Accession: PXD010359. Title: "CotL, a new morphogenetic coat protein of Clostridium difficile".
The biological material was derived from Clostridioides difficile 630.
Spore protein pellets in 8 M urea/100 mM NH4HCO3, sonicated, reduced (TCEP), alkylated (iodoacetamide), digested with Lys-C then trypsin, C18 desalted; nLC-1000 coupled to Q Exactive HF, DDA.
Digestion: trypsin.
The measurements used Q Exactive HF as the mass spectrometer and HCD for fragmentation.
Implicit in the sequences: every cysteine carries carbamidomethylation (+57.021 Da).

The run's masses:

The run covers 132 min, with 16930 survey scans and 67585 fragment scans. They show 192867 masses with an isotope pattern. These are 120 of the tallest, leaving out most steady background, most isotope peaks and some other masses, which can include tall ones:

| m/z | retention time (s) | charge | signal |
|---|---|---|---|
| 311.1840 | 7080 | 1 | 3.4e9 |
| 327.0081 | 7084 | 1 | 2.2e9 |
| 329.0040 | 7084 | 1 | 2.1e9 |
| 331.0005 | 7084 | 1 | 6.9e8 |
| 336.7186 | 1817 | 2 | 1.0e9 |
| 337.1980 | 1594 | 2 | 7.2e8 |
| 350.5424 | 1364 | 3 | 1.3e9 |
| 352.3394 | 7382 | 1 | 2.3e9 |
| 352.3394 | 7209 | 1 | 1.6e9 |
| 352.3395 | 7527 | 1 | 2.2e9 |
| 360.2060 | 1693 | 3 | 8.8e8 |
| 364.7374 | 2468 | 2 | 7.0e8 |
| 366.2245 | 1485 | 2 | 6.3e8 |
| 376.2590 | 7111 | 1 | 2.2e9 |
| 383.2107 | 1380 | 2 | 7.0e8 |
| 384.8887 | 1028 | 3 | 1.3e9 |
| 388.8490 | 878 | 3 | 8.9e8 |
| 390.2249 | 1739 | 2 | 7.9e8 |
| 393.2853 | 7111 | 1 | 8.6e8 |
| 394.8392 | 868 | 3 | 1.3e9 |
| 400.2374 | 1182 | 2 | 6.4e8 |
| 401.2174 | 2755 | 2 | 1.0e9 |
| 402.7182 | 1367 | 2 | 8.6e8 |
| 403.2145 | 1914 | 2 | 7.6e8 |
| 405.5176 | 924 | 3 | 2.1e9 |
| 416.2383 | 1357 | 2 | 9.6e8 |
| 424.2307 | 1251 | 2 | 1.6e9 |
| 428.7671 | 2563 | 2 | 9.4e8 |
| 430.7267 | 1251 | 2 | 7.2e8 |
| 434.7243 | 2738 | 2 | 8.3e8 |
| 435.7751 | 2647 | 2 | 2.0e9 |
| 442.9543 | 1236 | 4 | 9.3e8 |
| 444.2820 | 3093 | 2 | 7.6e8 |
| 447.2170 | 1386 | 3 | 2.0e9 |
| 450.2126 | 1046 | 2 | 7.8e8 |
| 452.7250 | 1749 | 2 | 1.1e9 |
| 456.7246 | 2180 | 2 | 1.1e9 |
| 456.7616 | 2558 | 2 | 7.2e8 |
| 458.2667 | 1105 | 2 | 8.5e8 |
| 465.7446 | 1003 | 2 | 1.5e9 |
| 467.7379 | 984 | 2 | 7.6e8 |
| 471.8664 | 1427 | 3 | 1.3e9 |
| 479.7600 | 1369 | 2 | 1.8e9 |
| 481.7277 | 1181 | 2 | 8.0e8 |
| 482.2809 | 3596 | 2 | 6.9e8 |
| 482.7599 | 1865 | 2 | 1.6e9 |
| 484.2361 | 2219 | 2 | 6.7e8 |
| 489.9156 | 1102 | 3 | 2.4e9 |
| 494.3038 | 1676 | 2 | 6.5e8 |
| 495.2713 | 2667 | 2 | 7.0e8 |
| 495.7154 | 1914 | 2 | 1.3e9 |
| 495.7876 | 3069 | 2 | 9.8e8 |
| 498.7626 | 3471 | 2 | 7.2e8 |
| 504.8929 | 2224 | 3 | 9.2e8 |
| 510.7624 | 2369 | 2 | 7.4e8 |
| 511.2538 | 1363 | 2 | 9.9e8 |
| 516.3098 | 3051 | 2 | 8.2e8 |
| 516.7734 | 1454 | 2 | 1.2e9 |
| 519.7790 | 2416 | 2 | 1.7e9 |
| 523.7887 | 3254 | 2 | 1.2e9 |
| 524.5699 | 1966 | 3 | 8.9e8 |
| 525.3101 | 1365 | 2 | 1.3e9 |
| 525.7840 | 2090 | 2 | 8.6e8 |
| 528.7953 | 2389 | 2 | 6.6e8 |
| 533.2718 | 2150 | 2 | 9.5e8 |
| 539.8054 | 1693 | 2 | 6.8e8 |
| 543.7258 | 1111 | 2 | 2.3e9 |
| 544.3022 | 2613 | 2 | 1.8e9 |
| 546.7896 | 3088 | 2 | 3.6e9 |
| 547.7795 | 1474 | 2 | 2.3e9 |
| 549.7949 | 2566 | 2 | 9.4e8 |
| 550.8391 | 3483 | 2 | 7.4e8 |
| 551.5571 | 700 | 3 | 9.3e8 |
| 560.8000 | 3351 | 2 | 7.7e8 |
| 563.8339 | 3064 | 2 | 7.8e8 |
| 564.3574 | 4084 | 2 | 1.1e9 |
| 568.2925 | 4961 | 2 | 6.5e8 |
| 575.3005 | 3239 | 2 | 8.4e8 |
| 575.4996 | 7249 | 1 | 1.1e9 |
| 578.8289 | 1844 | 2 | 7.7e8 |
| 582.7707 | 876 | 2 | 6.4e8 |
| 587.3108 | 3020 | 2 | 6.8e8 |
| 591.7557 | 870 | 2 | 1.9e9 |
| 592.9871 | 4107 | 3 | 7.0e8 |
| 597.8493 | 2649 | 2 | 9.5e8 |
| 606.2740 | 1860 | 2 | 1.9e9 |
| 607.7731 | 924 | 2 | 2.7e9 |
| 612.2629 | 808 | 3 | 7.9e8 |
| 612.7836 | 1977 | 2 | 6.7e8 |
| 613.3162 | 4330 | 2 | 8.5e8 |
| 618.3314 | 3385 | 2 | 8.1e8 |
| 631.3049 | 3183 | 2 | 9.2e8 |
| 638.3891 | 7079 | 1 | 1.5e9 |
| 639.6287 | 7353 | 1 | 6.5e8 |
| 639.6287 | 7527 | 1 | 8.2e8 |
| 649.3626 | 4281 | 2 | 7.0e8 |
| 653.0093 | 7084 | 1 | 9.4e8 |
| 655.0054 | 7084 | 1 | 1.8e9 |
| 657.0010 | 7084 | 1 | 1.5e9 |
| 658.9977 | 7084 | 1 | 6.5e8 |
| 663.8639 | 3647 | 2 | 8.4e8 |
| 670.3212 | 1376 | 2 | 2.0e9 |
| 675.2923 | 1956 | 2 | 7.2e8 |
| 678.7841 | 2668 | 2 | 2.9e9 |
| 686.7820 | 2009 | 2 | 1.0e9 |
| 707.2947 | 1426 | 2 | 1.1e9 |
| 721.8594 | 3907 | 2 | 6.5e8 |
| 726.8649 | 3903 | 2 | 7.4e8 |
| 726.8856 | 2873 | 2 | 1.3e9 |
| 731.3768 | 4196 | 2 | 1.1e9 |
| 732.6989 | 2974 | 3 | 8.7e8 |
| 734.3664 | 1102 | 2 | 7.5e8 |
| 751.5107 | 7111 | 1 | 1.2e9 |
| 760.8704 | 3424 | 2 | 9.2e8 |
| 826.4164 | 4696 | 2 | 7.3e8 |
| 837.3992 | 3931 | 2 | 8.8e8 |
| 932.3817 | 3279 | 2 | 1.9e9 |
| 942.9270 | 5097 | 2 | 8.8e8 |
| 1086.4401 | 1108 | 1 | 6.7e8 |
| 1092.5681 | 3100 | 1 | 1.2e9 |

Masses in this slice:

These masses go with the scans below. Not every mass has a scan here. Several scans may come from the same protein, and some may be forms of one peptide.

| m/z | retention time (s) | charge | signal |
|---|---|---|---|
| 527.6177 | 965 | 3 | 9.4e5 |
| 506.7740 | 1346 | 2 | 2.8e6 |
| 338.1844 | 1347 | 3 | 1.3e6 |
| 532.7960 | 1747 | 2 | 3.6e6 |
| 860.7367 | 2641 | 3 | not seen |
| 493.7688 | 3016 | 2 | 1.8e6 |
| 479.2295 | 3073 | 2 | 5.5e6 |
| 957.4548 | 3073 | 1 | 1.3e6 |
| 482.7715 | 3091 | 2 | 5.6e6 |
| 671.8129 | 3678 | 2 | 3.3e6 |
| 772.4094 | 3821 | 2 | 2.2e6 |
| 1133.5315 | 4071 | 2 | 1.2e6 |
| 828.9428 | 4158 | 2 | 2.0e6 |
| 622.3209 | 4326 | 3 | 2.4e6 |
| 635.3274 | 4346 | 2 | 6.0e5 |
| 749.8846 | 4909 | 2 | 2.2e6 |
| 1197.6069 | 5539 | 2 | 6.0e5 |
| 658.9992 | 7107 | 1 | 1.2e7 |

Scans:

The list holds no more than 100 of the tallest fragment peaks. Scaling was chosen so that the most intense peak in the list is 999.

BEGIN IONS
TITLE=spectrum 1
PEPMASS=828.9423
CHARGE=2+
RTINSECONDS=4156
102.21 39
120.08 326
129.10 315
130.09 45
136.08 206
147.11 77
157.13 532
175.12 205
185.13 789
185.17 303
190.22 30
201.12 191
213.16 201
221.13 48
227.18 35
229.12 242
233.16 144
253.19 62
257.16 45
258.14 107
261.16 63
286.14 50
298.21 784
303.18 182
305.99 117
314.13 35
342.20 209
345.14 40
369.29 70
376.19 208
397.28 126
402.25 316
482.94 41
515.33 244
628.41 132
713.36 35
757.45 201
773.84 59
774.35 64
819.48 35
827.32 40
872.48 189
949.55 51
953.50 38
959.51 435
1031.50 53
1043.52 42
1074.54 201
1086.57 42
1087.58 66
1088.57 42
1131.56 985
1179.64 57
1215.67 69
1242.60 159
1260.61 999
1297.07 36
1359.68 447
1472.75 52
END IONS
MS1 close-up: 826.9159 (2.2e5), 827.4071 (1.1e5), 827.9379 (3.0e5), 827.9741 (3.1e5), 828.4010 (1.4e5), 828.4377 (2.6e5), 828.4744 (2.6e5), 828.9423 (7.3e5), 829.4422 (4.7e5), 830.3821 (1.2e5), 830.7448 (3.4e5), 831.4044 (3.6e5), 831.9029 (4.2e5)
Fragment annotation:
175.12 → y1 +R
303.18 → y2 +Q
402.25 → y3 +V
515.33 → y4 +I
628.41 → y5 +L
757.45 → y6 +E
872.48 → y7 +D
959.51 → y8 +S
1074.54 → y9 +D
1131.56 → y10 +G
1260.61 → y11 +E
1359.68 → y12 +V
1472.75 → y13 +L
185.13 → b2 +AI
298.21 → b3 +L
397.28 → b4 +V
1242.60 → y11-H2O
157.13 → a2
369.29 → a4
185.17 → internal LV-CO
201.12 → internal VE-CO
213.16 → internal LV
227.18 → internal IL
229.12 → internal VE
342.20 → internal LVE
ID: AILVEGDSDELIVQR
Estimated confidence: 99%

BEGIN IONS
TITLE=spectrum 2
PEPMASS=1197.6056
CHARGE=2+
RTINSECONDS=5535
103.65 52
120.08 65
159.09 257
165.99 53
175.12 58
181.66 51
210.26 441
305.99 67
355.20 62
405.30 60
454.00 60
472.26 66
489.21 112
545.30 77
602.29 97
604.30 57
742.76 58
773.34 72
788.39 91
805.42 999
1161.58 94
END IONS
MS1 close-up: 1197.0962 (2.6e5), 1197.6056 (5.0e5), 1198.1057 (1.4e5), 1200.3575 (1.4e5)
Fragment annotation:
545.30 → y5
805.42 → y7 +PY
1161.58 → y10 +NEI
788.39 → y7-NH3
773.34 → b7-H2O
602.29 → internal PYNNI
159.09 → Imm-W
ID: TSWESSLVTQLNEIPYNNIGK isolated at M+1
Estimated confidence: 60%
Close rivals: something else, probability 40%

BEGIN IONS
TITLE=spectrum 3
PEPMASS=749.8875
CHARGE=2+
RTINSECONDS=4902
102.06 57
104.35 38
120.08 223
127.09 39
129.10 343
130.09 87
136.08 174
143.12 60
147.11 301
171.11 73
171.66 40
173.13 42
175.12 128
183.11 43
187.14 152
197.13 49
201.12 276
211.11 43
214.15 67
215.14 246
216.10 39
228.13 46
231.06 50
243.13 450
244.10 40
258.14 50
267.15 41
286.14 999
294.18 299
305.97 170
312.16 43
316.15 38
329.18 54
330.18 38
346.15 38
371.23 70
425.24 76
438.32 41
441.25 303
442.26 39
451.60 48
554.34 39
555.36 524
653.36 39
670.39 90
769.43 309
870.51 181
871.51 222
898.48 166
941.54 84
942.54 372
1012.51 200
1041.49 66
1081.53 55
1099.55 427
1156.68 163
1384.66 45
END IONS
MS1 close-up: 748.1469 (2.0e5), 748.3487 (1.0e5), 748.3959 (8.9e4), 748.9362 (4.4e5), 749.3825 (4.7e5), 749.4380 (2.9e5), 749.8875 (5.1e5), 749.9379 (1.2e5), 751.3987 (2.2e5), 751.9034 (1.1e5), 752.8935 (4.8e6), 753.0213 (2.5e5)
Fragment annotation:
147.11 → y1 +K
294.18 → y2 +F
441.25 → y3 +F
554.34 → y4 +L
769.43 → y6 +TN
898.48 → y7 +E
1012.51 → y8 +N
1099.55 → y9 +S
1384.66 → y12 +GDL
171.11 → b2 +LG
286.14 → b3 +D
129.10 → y1-H2O
130.09 → y1-NH3
1081.53 → y9-H2O
143.12 → a2
258.14 → a3
173.13 → internal LS-CO
183.11 → internal LS-H2O
201.12 → internal LS
216.10 → internal TN
228.13 → internal NL
316.15 → internal DLS
329.18 → internal TNL
102.06 → Imm-E
120.08 → Imm-F
ID: LGDLSNETNLFFK isolated at M+1
Estimated confidence: 99%

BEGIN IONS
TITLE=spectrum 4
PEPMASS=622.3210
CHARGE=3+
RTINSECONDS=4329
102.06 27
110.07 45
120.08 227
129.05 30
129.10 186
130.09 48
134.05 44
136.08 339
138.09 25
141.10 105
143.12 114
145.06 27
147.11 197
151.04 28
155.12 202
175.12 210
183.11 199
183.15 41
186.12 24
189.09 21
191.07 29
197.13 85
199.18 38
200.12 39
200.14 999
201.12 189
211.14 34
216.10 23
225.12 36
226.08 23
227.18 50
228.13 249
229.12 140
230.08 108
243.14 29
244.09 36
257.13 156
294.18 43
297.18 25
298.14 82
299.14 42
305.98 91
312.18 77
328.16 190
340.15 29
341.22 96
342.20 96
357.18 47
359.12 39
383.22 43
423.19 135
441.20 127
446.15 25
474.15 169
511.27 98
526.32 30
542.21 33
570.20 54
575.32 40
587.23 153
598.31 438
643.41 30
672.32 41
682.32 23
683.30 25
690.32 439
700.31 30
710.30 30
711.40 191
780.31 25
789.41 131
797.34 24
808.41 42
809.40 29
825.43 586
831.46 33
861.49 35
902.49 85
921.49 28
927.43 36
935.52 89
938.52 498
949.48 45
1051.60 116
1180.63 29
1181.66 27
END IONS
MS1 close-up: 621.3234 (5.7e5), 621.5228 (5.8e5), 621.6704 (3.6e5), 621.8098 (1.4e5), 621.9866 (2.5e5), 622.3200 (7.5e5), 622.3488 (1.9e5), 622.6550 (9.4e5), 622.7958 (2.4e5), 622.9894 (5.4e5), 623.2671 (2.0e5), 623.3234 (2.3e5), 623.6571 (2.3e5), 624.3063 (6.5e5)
Fragment annotation:
175.12 → y1 +R
312.18 → y2 +H
383.22 → y3 +A
511.27 → y4 +Q
598.31 → y5 +S
711.40 → y6 +I
825.43 → y7 +N
938.52 → y8 +I
1051.60 → y9 +I
1180.63 → y10 +E
228.13 → b2 +NL
341.22 → b3 +L
927.43 → b8
808.41 → y7-NH3
921.49 → y8-NH3
797.34 → b7-NH3
200.14 → a2
183.11 → internal IS-H2O
199.18 → internal LL-CO
201.12 → internal IS
216.10 → internal SQ
225.12 → internal EI-H2O
226.08 → internal NE-H2O
227.18 → internal LL
229.12 → internal LD
230.08 → internal DN
243.14 → internal EI
244.09 → internal NE
342.20 → internal LLD
357.18 → internal NEI
359.12 → internal DNE
474.15 → internal DDNE
102.06 → Imm-E
110.07 → Imm-H
ID: NLLDDNEIINISQAHR
Estimated confidence: 99%

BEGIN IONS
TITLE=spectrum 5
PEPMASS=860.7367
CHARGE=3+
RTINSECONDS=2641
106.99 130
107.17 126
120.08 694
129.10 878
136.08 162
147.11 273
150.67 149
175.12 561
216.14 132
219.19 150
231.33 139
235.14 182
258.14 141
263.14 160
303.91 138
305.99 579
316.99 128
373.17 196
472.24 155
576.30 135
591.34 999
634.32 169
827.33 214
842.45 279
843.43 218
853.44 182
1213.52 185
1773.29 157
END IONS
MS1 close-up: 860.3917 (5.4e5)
Fragment annotation: no assignments
ID: no peptide assigned

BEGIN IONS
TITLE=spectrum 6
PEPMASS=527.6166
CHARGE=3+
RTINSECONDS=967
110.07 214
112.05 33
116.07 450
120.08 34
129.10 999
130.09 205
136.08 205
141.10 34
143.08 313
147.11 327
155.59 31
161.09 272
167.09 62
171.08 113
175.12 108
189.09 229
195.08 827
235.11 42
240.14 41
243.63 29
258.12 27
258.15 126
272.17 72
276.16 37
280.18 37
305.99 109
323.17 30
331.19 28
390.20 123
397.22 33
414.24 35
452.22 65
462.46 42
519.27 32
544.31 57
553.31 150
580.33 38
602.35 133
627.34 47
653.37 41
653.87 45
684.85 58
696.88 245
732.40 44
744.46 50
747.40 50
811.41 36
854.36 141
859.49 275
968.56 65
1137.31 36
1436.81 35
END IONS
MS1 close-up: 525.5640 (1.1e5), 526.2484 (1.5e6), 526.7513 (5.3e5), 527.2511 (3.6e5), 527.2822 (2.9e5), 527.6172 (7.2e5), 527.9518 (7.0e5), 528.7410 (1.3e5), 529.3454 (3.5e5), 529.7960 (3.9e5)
Fragment annotation:
147.11 → y1 +K
276.16 → y2 +E
744.46 → y6
968.56 → y8 +SH
553.31 → y9²⁺ +H
653.37 → y11²⁺ +TV
696.88 → y12²⁺ +S
189.09 → b2 +ST
129.10 → y1-H2O
130.09 → y1-NH3
258.15 → y2-H2O
544.31 → y9-H2O²⁺
171.08 → b2-H2O
161.09 → a2
110.07 → Imm-H
653.87 → y11²⁺+i
ID: STSTVHSHLNKLEK
Estimated confidence: 99%

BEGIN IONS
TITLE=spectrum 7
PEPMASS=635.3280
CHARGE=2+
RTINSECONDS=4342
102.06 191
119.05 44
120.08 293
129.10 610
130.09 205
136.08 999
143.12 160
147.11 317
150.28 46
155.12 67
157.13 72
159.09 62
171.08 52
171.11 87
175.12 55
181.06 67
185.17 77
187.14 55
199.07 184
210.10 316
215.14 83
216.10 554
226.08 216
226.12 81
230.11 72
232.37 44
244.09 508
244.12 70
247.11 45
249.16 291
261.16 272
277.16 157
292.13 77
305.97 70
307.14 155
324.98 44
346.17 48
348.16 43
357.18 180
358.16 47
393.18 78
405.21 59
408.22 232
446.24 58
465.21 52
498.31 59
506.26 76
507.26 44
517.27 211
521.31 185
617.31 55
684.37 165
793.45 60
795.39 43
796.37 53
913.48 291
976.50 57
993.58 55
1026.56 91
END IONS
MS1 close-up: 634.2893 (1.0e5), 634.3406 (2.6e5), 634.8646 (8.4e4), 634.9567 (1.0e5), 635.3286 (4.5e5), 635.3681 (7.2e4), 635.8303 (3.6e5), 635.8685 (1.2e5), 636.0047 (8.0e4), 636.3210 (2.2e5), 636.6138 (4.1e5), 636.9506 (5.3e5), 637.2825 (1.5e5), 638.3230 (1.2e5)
Fragment annotation:
147.11 → y1 +K
261.16 → y2 +N
408.22 → y3 +F
521.31 → y4 +L
684.37 → y5 +Y
913.48 → y7 +TQ
1026.56 → y8 +L
244.09 → b2 +NE
357.18 → b3 +L
129.10 → y1-H2O
130.09 → y1-NH3
226.08 → b2-H2O
216.10 → a2
187.14 → internal LT-CO
215.14 → internal LT
230.11 → internal TQ
249.16 → internal YL-CO
277.16 → internal YL
292.13 → internal QY
393.18 → internal TQY
405.21 → internal QYL
506.26 → internal LTQY
102.06 → Imm-E
120.08 → Imm-F
136.08 → Imm-Y
ID: NELTQYLFNK
Estimated confidence: 99%

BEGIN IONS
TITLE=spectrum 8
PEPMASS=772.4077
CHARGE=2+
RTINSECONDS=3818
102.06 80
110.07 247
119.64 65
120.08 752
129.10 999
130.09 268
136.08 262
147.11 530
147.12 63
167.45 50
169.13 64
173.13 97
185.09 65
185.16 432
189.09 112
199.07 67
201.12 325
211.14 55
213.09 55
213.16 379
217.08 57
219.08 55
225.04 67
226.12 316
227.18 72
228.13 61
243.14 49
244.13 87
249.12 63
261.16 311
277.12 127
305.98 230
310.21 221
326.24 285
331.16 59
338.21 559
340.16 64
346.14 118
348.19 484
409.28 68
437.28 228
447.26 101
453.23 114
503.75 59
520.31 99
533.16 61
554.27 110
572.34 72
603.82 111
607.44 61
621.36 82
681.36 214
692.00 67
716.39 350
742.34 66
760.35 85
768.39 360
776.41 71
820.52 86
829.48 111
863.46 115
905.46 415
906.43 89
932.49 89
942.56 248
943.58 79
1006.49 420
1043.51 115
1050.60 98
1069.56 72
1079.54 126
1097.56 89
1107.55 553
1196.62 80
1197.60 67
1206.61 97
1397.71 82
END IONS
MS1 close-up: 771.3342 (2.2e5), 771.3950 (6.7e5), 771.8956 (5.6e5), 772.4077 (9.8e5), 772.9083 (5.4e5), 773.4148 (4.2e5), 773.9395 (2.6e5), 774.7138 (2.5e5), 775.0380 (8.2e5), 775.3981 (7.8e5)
Fragment annotation:
147.11 → y1 +K
261.16 → y2 +N
348.19 → y3 +S
447.26 → y4 +V
681.36 → y6 +SF
768.39 → y7 +S
905.46 → y8 +H
453.23 → y8²⁺
1006.49 → y9 +T
503.75 → y9²⁺
1107.55 → y10 +T
554.27 → y10²⁺
1206.61 → y11 +V
603.82 → y11²⁺
338.21 → b3 +[Gln->pyro-Glu]-QII
437.28 → b4 +V
863.46 → b8
1097.56 → b10 +SF
1196.62 → b11 +V
1397.71 → b13 +SN
129.10 → y1-H2O
130.09 → y1-NH3
244.13 → y2-NH3
331.16 → y3-NH3
520.31 → b5-H2O
621.36 → b6-H2O
932.49 → b9-H2O
1079.54 → b10-H2O
310.21 → a3
409.28 → a4
173.13 → internal VT-CO
185.16 → internal IV-CO
201.12 → internal VT
213.16 → internal IV
227.18 → internal II
326.24 → internal IIV
110.07 → Imm-H
120.08 → Imm-F
ID: [Gln->pyro-Glu]-QIIVTTHSSFVSNK
Estimated confidence: 99%

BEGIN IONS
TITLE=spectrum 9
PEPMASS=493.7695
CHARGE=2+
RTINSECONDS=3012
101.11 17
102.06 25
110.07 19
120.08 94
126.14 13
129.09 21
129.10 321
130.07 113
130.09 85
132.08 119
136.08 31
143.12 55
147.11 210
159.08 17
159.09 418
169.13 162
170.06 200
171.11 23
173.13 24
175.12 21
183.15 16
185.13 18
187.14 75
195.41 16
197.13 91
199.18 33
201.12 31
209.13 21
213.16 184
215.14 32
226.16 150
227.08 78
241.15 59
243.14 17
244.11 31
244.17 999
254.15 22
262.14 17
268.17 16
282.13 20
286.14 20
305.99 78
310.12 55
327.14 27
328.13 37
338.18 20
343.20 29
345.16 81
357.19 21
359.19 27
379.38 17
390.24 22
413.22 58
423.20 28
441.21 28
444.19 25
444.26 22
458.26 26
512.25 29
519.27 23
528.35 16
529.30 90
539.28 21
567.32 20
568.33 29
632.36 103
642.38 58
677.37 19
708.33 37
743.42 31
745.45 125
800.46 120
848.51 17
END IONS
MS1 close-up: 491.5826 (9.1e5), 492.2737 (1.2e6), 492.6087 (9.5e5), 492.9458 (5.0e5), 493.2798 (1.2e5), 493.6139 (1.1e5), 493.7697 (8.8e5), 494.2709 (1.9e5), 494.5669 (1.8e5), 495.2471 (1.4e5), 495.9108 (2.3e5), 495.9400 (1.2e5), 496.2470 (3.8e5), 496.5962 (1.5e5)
Fragment annotation:
147.11 → y1 +K
244.17 → y2 +P
359.19 → y3 +D
458.26 → y4 +V
529.30 → y5 +A
642.38 → y6 +I
743.42 → y7 +T
800.46 → y8 +G
244.11 → b2 +WG
345.16 → b3 +T
129.10 → y1-H2O
130.09 → y1-NH3
226.16 → y2-H2O
327.14 → b3-H2O
143.12 → internal AV-CO
159.08 → internal GT
171.11 → internal AV
185.13 → internal IA
187.14 → internal TI-CO
197.13 → internal TI-H2O
215.14 → internal TI
286.14 → internal AVD
343.20 → internal GTIA
101.11 → Imm-K
159.09 → Imm-W
ID: WGTIAVDPK
Estimated confidence: 99%

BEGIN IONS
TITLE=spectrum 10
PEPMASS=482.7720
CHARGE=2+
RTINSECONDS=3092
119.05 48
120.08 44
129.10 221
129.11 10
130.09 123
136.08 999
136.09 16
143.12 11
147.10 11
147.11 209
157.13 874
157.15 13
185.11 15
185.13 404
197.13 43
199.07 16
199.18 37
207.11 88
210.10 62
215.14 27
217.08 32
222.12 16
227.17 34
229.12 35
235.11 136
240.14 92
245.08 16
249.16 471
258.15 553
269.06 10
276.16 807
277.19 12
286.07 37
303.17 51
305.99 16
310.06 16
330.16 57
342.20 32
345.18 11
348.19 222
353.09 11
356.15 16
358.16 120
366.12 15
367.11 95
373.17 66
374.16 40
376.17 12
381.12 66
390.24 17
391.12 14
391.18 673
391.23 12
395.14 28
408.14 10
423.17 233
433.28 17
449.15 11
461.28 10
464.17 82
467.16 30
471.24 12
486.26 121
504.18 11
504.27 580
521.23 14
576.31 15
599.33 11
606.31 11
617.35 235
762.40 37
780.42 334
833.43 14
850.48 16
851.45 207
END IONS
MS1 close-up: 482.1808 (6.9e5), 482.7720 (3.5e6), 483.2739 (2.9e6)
Fragment annotation:
147.11 → y1 +K
276.16 → y2 +E
391.18 → y3 +D
504.27 → y4 +L
617.35 → y5 +I
780.42 → y6 +Y
851.45 → y7 +A
185.13 → b2 +IA
348.19 → b3 +Y
461.28 → b4 +I
129.10 → y1-H2O
130.09 → y1-NH3
258.15 → y2-H2O
373.17 → y3-H2O
374.16 → y3-NH3
486.26 → y4-H2O
762.40 → y6-H2O
157.13 → a2
199.18 → internal IL-CO
207.11 → internal AY-CO
217.08 → internal DE-CO
227.17 → internal IL
229.12 → internal LD
235.11 → internal AY
245.08 → internal DE
342.20 → internal ILD
358.16 → internal LDE
390.24 → internal YIL
471.24 → internal ILDE
136.08 → Imm-Y
ID: IAYILDEK
Estimated confidence: 80%
Close rivals: IAYLIEDK, probability 15%

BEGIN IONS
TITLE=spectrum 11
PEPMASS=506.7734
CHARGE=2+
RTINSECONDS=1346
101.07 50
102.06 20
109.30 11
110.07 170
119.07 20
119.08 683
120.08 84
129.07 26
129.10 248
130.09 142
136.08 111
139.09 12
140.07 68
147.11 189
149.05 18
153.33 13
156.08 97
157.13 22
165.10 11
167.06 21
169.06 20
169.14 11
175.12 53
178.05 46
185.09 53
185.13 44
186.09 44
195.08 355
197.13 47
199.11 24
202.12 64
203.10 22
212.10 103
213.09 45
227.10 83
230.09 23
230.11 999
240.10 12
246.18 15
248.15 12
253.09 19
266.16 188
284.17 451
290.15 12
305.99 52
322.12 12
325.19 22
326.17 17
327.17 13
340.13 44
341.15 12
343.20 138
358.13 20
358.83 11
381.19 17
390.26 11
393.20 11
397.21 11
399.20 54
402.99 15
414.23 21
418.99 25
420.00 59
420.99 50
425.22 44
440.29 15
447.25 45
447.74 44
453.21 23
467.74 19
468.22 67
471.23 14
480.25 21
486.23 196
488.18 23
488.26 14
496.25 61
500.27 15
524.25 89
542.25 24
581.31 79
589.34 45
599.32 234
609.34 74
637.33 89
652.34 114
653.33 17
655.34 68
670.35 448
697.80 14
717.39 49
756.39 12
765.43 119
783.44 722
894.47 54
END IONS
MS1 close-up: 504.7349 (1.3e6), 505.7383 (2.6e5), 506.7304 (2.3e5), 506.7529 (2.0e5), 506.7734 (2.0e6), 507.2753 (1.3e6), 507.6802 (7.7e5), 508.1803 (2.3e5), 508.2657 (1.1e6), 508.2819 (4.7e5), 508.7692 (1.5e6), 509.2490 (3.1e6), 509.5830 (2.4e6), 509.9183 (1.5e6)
Fragment annotation:
147.11 → y1 +K
284.17 → y2 +H
399.20 → y3 +D
486.23 → y4 +S
599.32 → y5 +L
670.35 → y6 +A
783.44 → y7 +L
230.11 → b2 +TQ
343.20 → b3 +L
414.23 → b4 +A
129.10 → y1-H2O
130.09 → y1-NH3
266.16 → y2-H2O
381.19 → y3-H2O
468.22 → y4-H2O
581.31 → y5-H2O
652.34 → y6-H2O
653.33 → y6-NH3
327.17 → y6-NH3²⁺
765.43 → y7-H2O
894.47 → y8-NH3
447.25 → y8-H2O²⁺
447.74 → y8-NH3²⁺
212.10 → b2-H2O
213.09 → b2-NH3
325.19 → b3-H2O
326.17 → b3-NH3
397.21 → b4-NH3
202.12 → a2
157.13 → internal LA-CO
185.13 → internal LA
253.09 → internal DH
322.12 → internal SDH-H2O
340.13 → internal SDH
453.21 → internal LSDH
101.07 → Imm-Q
110.07 → Imm-H
ID: TQLALSDHK
Estimated confidence: 99%

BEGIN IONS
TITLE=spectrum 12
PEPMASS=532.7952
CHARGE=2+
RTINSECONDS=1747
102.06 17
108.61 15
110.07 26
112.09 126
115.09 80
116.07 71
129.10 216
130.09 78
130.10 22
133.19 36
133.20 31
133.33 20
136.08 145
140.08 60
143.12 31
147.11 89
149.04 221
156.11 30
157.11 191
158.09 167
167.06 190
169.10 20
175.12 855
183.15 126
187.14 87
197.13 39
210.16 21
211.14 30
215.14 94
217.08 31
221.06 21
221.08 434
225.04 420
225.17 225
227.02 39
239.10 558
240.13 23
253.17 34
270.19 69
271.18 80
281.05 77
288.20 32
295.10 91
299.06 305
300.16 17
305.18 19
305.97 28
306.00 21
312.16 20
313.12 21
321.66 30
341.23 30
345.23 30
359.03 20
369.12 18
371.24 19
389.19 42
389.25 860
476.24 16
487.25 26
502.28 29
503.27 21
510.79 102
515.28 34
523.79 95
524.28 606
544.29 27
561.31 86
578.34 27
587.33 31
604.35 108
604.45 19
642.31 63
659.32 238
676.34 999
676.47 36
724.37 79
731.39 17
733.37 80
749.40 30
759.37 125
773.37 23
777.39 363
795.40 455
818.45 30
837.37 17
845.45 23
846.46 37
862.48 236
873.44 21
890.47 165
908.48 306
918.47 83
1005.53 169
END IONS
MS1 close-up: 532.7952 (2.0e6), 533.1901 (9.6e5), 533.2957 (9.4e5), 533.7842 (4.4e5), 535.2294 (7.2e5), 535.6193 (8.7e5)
Fragment annotation:
175.12 → y1 +R
288.20 → y2 +L
389.25 → y3 +T
724.37 → y6 +GYD
795.40 → y7 +A
908.48 → y8 +I
270.19 → b2 +RI
341.23 → b3 +A
561.31 → b5 +GY
676.34 → b6 +D
777.39 → b7 +T
389.19 → b7²⁺
890.47 → b8 +L
157.11 → y1-H2O
158.09 → y1-NH3
271.18 → y2-NH3
371.24 → y3-H2O
487.25 → y4-NH3
253.17 → b2-NH3
544.29 → b5-NH3
659.32 → b6-NH3
759.37 → b7-H2O
873.44 → b8-NH3
749.40 → a7
862.48 → a8
523.79 → parent-H2O²⁺
524.28 → parent-NH3²⁺
187.14 → internal TL-CO
197.13 → internal TL-H2O
215.14 → internal TL
217.08 → internal DT
112.09 → Imm-R-NH3
136.08 → Imm-Y
ID: RIAGYDTLR
Estimated confidence: 99%

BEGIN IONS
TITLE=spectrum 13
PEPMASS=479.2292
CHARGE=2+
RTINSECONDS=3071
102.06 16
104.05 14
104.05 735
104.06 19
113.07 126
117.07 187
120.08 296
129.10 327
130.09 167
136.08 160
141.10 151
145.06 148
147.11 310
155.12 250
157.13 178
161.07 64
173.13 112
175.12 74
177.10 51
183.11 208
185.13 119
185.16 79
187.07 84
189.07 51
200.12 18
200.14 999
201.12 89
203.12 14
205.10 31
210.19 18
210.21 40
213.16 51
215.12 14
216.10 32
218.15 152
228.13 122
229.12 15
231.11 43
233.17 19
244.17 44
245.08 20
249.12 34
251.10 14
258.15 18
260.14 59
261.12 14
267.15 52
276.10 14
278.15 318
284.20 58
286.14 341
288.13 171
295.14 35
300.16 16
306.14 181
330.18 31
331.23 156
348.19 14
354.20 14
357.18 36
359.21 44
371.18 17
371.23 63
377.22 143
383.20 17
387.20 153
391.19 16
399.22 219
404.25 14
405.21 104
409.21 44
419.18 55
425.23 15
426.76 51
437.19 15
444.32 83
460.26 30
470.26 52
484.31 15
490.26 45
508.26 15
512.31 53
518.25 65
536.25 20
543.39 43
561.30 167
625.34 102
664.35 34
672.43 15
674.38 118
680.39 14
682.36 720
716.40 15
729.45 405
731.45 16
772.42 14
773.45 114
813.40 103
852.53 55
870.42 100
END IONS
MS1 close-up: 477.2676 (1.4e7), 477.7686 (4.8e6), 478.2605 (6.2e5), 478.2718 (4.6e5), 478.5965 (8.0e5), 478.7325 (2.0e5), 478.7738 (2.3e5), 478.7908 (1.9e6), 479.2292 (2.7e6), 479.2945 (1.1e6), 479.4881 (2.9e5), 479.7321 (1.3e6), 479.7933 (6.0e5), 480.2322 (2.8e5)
Fragment annotation:
147.11 → y1 +K
278.15 → y2 +M
377.22 → y3 +V
625.34 → y5 +FT
682.36 → y6 +G
813.40 → y7 +M
870.42 → y8 +G
145.06 → b2 +SG
276.10 → b3 +M
129.10 → y1-H2O
130.09 → y1-NH3
260.14 → y2-H2O
261.12 → y2-NH3
460.26 → y4-H2O
664.35 → y6-H2O
117.07 → a2
288.13 → internal GFT-H2O
306.14 → internal GFT
330.18 → internal FTV-H2O
348.19 → internal FTV
405.21 → internal GFTV
104.05 → Imm-M
120.08 → Imm-F
ID: SGMGFTVMK
Estimated confidence: 99%
Looks chimeric with: NIGEVIIAK [z=2] - y2 218.15, b2 228.13, y3 331.23, y4 444.32, y5 543.39, y6 672.43, y7 729.45

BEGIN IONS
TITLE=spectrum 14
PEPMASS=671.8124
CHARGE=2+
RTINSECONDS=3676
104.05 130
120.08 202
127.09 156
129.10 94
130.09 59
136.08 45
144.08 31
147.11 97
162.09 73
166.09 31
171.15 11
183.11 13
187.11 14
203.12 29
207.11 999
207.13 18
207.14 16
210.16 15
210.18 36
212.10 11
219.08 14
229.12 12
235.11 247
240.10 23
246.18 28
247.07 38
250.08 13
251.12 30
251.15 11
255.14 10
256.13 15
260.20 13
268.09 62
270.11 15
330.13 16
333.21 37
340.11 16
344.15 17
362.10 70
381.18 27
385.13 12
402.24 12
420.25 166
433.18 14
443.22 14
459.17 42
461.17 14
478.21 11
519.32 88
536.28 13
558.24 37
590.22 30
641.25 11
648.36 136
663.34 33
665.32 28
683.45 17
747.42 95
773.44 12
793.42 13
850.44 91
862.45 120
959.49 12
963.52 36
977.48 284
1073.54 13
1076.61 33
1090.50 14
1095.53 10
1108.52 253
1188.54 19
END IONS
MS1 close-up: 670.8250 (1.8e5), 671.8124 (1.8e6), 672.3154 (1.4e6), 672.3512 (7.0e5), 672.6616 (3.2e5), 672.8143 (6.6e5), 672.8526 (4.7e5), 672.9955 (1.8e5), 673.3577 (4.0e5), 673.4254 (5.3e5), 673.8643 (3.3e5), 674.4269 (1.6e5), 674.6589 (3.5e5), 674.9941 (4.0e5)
Fragment annotation:
147.11 → y1 +K
246.18 → y2 +V
333.21 → y3 +S
420.25 → y4 +S
519.32 → y5 +V
648.36 → y6 +E
747.42 → y7 +V
862.45 → y8 +D
977.48 → y9 +D
1108.52 → y10 +M
235.11 → b2 +SF
129.10 → y1-H2O
130.09 → y1-NH3
402.24 → y4-H2O
1090.50 → y10-H2O
207.11 → a2
187.11 → internal VS
219.08 → internal MD-CO
229.12 → internal VE
247.07 → internal MD
330.13 → internal DDV
344.15 → internal DVE
362.10 → internal MDD
443.22 → internal DVEV
459.17 → internal DDVE
461.17 → internal MDDV
104.05 → Imm-M
120.08 → Imm-F
ID: SFMDDVEVSSVK
Estimated confidence: 99%

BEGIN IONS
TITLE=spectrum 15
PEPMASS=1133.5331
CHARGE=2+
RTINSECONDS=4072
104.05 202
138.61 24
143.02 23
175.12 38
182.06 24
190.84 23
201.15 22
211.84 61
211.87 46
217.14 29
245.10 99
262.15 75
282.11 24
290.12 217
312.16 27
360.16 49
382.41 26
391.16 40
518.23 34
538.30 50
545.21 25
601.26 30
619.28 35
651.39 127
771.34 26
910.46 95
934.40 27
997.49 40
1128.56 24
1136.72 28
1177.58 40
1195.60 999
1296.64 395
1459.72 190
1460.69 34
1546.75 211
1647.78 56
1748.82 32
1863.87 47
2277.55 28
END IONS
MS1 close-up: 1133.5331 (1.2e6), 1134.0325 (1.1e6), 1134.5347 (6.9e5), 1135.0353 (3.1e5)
Fragment annotation:
175.12 → y1 +R
262.15 → y2 +S
538.30 → y4 +YI
651.39 → y5 +I
910.46 → y8 +GSD
997.49 → y9 +S
1195.60 → y11 +PT
1296.64 → y12 +T
1459.72 → y13 +Y
1546.75 → y14 +S
1647.78 → y15 +T
1748.82 → y16 +T
1863.87 → y17 +D
290.12 → b3 +SAM
518.23 → b5 +ID
619.28 → b6 +T
1177.58 → y11-H2O
601.26 → b6-H2O
360.16 → internal MID
104.05 → Imm-M
ID: SAMIDTTSYTPTSGSDIYISR
Estimated confidence: 99%

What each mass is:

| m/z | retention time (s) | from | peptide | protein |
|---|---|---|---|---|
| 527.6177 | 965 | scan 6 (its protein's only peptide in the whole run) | STSTVHSHLNKLEK | lexA (rests on one peptide) |
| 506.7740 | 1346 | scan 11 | TQLALSDHK | DNA recombination protein Tn1549-like,CTn5-Orf24 (Q187H6) |
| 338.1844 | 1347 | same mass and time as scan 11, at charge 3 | TQLALSDHK | DNA recombination protein Tn1549-like,CTn5-Orf24 (Q187H6) |
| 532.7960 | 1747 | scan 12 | RIAGYDTLR | DNA recombination protein Tn1549-like,CTn5-Orf24 (Q187H6) |
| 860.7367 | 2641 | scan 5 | unassigned | - |
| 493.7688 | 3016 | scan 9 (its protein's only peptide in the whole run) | WGTIAVDPK | Hydrolase (Q182G7) (rests on one peptide) |
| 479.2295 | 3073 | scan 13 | SGMGFTVMK | spoIIAB |
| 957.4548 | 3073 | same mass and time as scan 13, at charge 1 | SGMGFTVMK | spoIIAB |
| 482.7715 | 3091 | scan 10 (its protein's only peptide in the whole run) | IAYILDEK (uncertain) | Cell wall-binding repeat-containing protein (A0A9P4DBD0), if the peptide is right (rests on one peptide) |
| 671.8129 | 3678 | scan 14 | SFMDDVEVSSVK | spoIIAB |
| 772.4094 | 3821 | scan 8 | [Gln->pyro-Glu]-QIIVTTHSSFVSNK | DNA recombination protein Tn1549-like,CTn5-Orf24 (Q187H6) |
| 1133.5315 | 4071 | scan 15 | SAMIDTTSYTPTSGSDIYISR | DNA recombination protein Tn1549-like,CTn5-Orf24 (Q187H6) |
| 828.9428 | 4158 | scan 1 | AILVEGDSDELIVQR | DNA recombination protein Tn1549-like,CTn5-Orf24 (Q187H6) |
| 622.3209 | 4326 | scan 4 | NLLDDNEIINISQAHR | DNA recombination protein Tn1549-like,CTn5-Orf24 (Q187H6) |
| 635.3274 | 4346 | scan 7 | NELTQYLFNK | DNA recombination protein Tn1549-like,CTn5-Orf24 (Q187H6) |
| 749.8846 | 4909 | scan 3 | LGDLSNETNLFFK isolated at M+1 | DNA recombination protein Tn1549-like,CTn5-Orf24 (Q187H6) |
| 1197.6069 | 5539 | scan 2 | TSWESSLVTQLNEIPYNNIGK isolated at M+1 (uncertain) | DNA recombination protein Tn1549-like,CTn5-Orf24 (Q187H6), if the peptide is right |
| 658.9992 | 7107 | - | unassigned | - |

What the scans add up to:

- Scans 1, 3, 4, 7, 8, 11, 12 and 15: 8 peptides of DNA recombination protein Tn1549-like,CTn5-Orf24 (CD630_18650, Q187H6). These scans cover residues 59-68, 168-188, 192-207, 272-280, 316-329, 346-367 and 374-388 of its 540 residues. Scan 2 may belong here too.
- Scans 13 and 14: 2 peptides of Anti-sigma F factor (spoIIAB, Q189W4). These scans cover residues 106-126 of its 142 residues.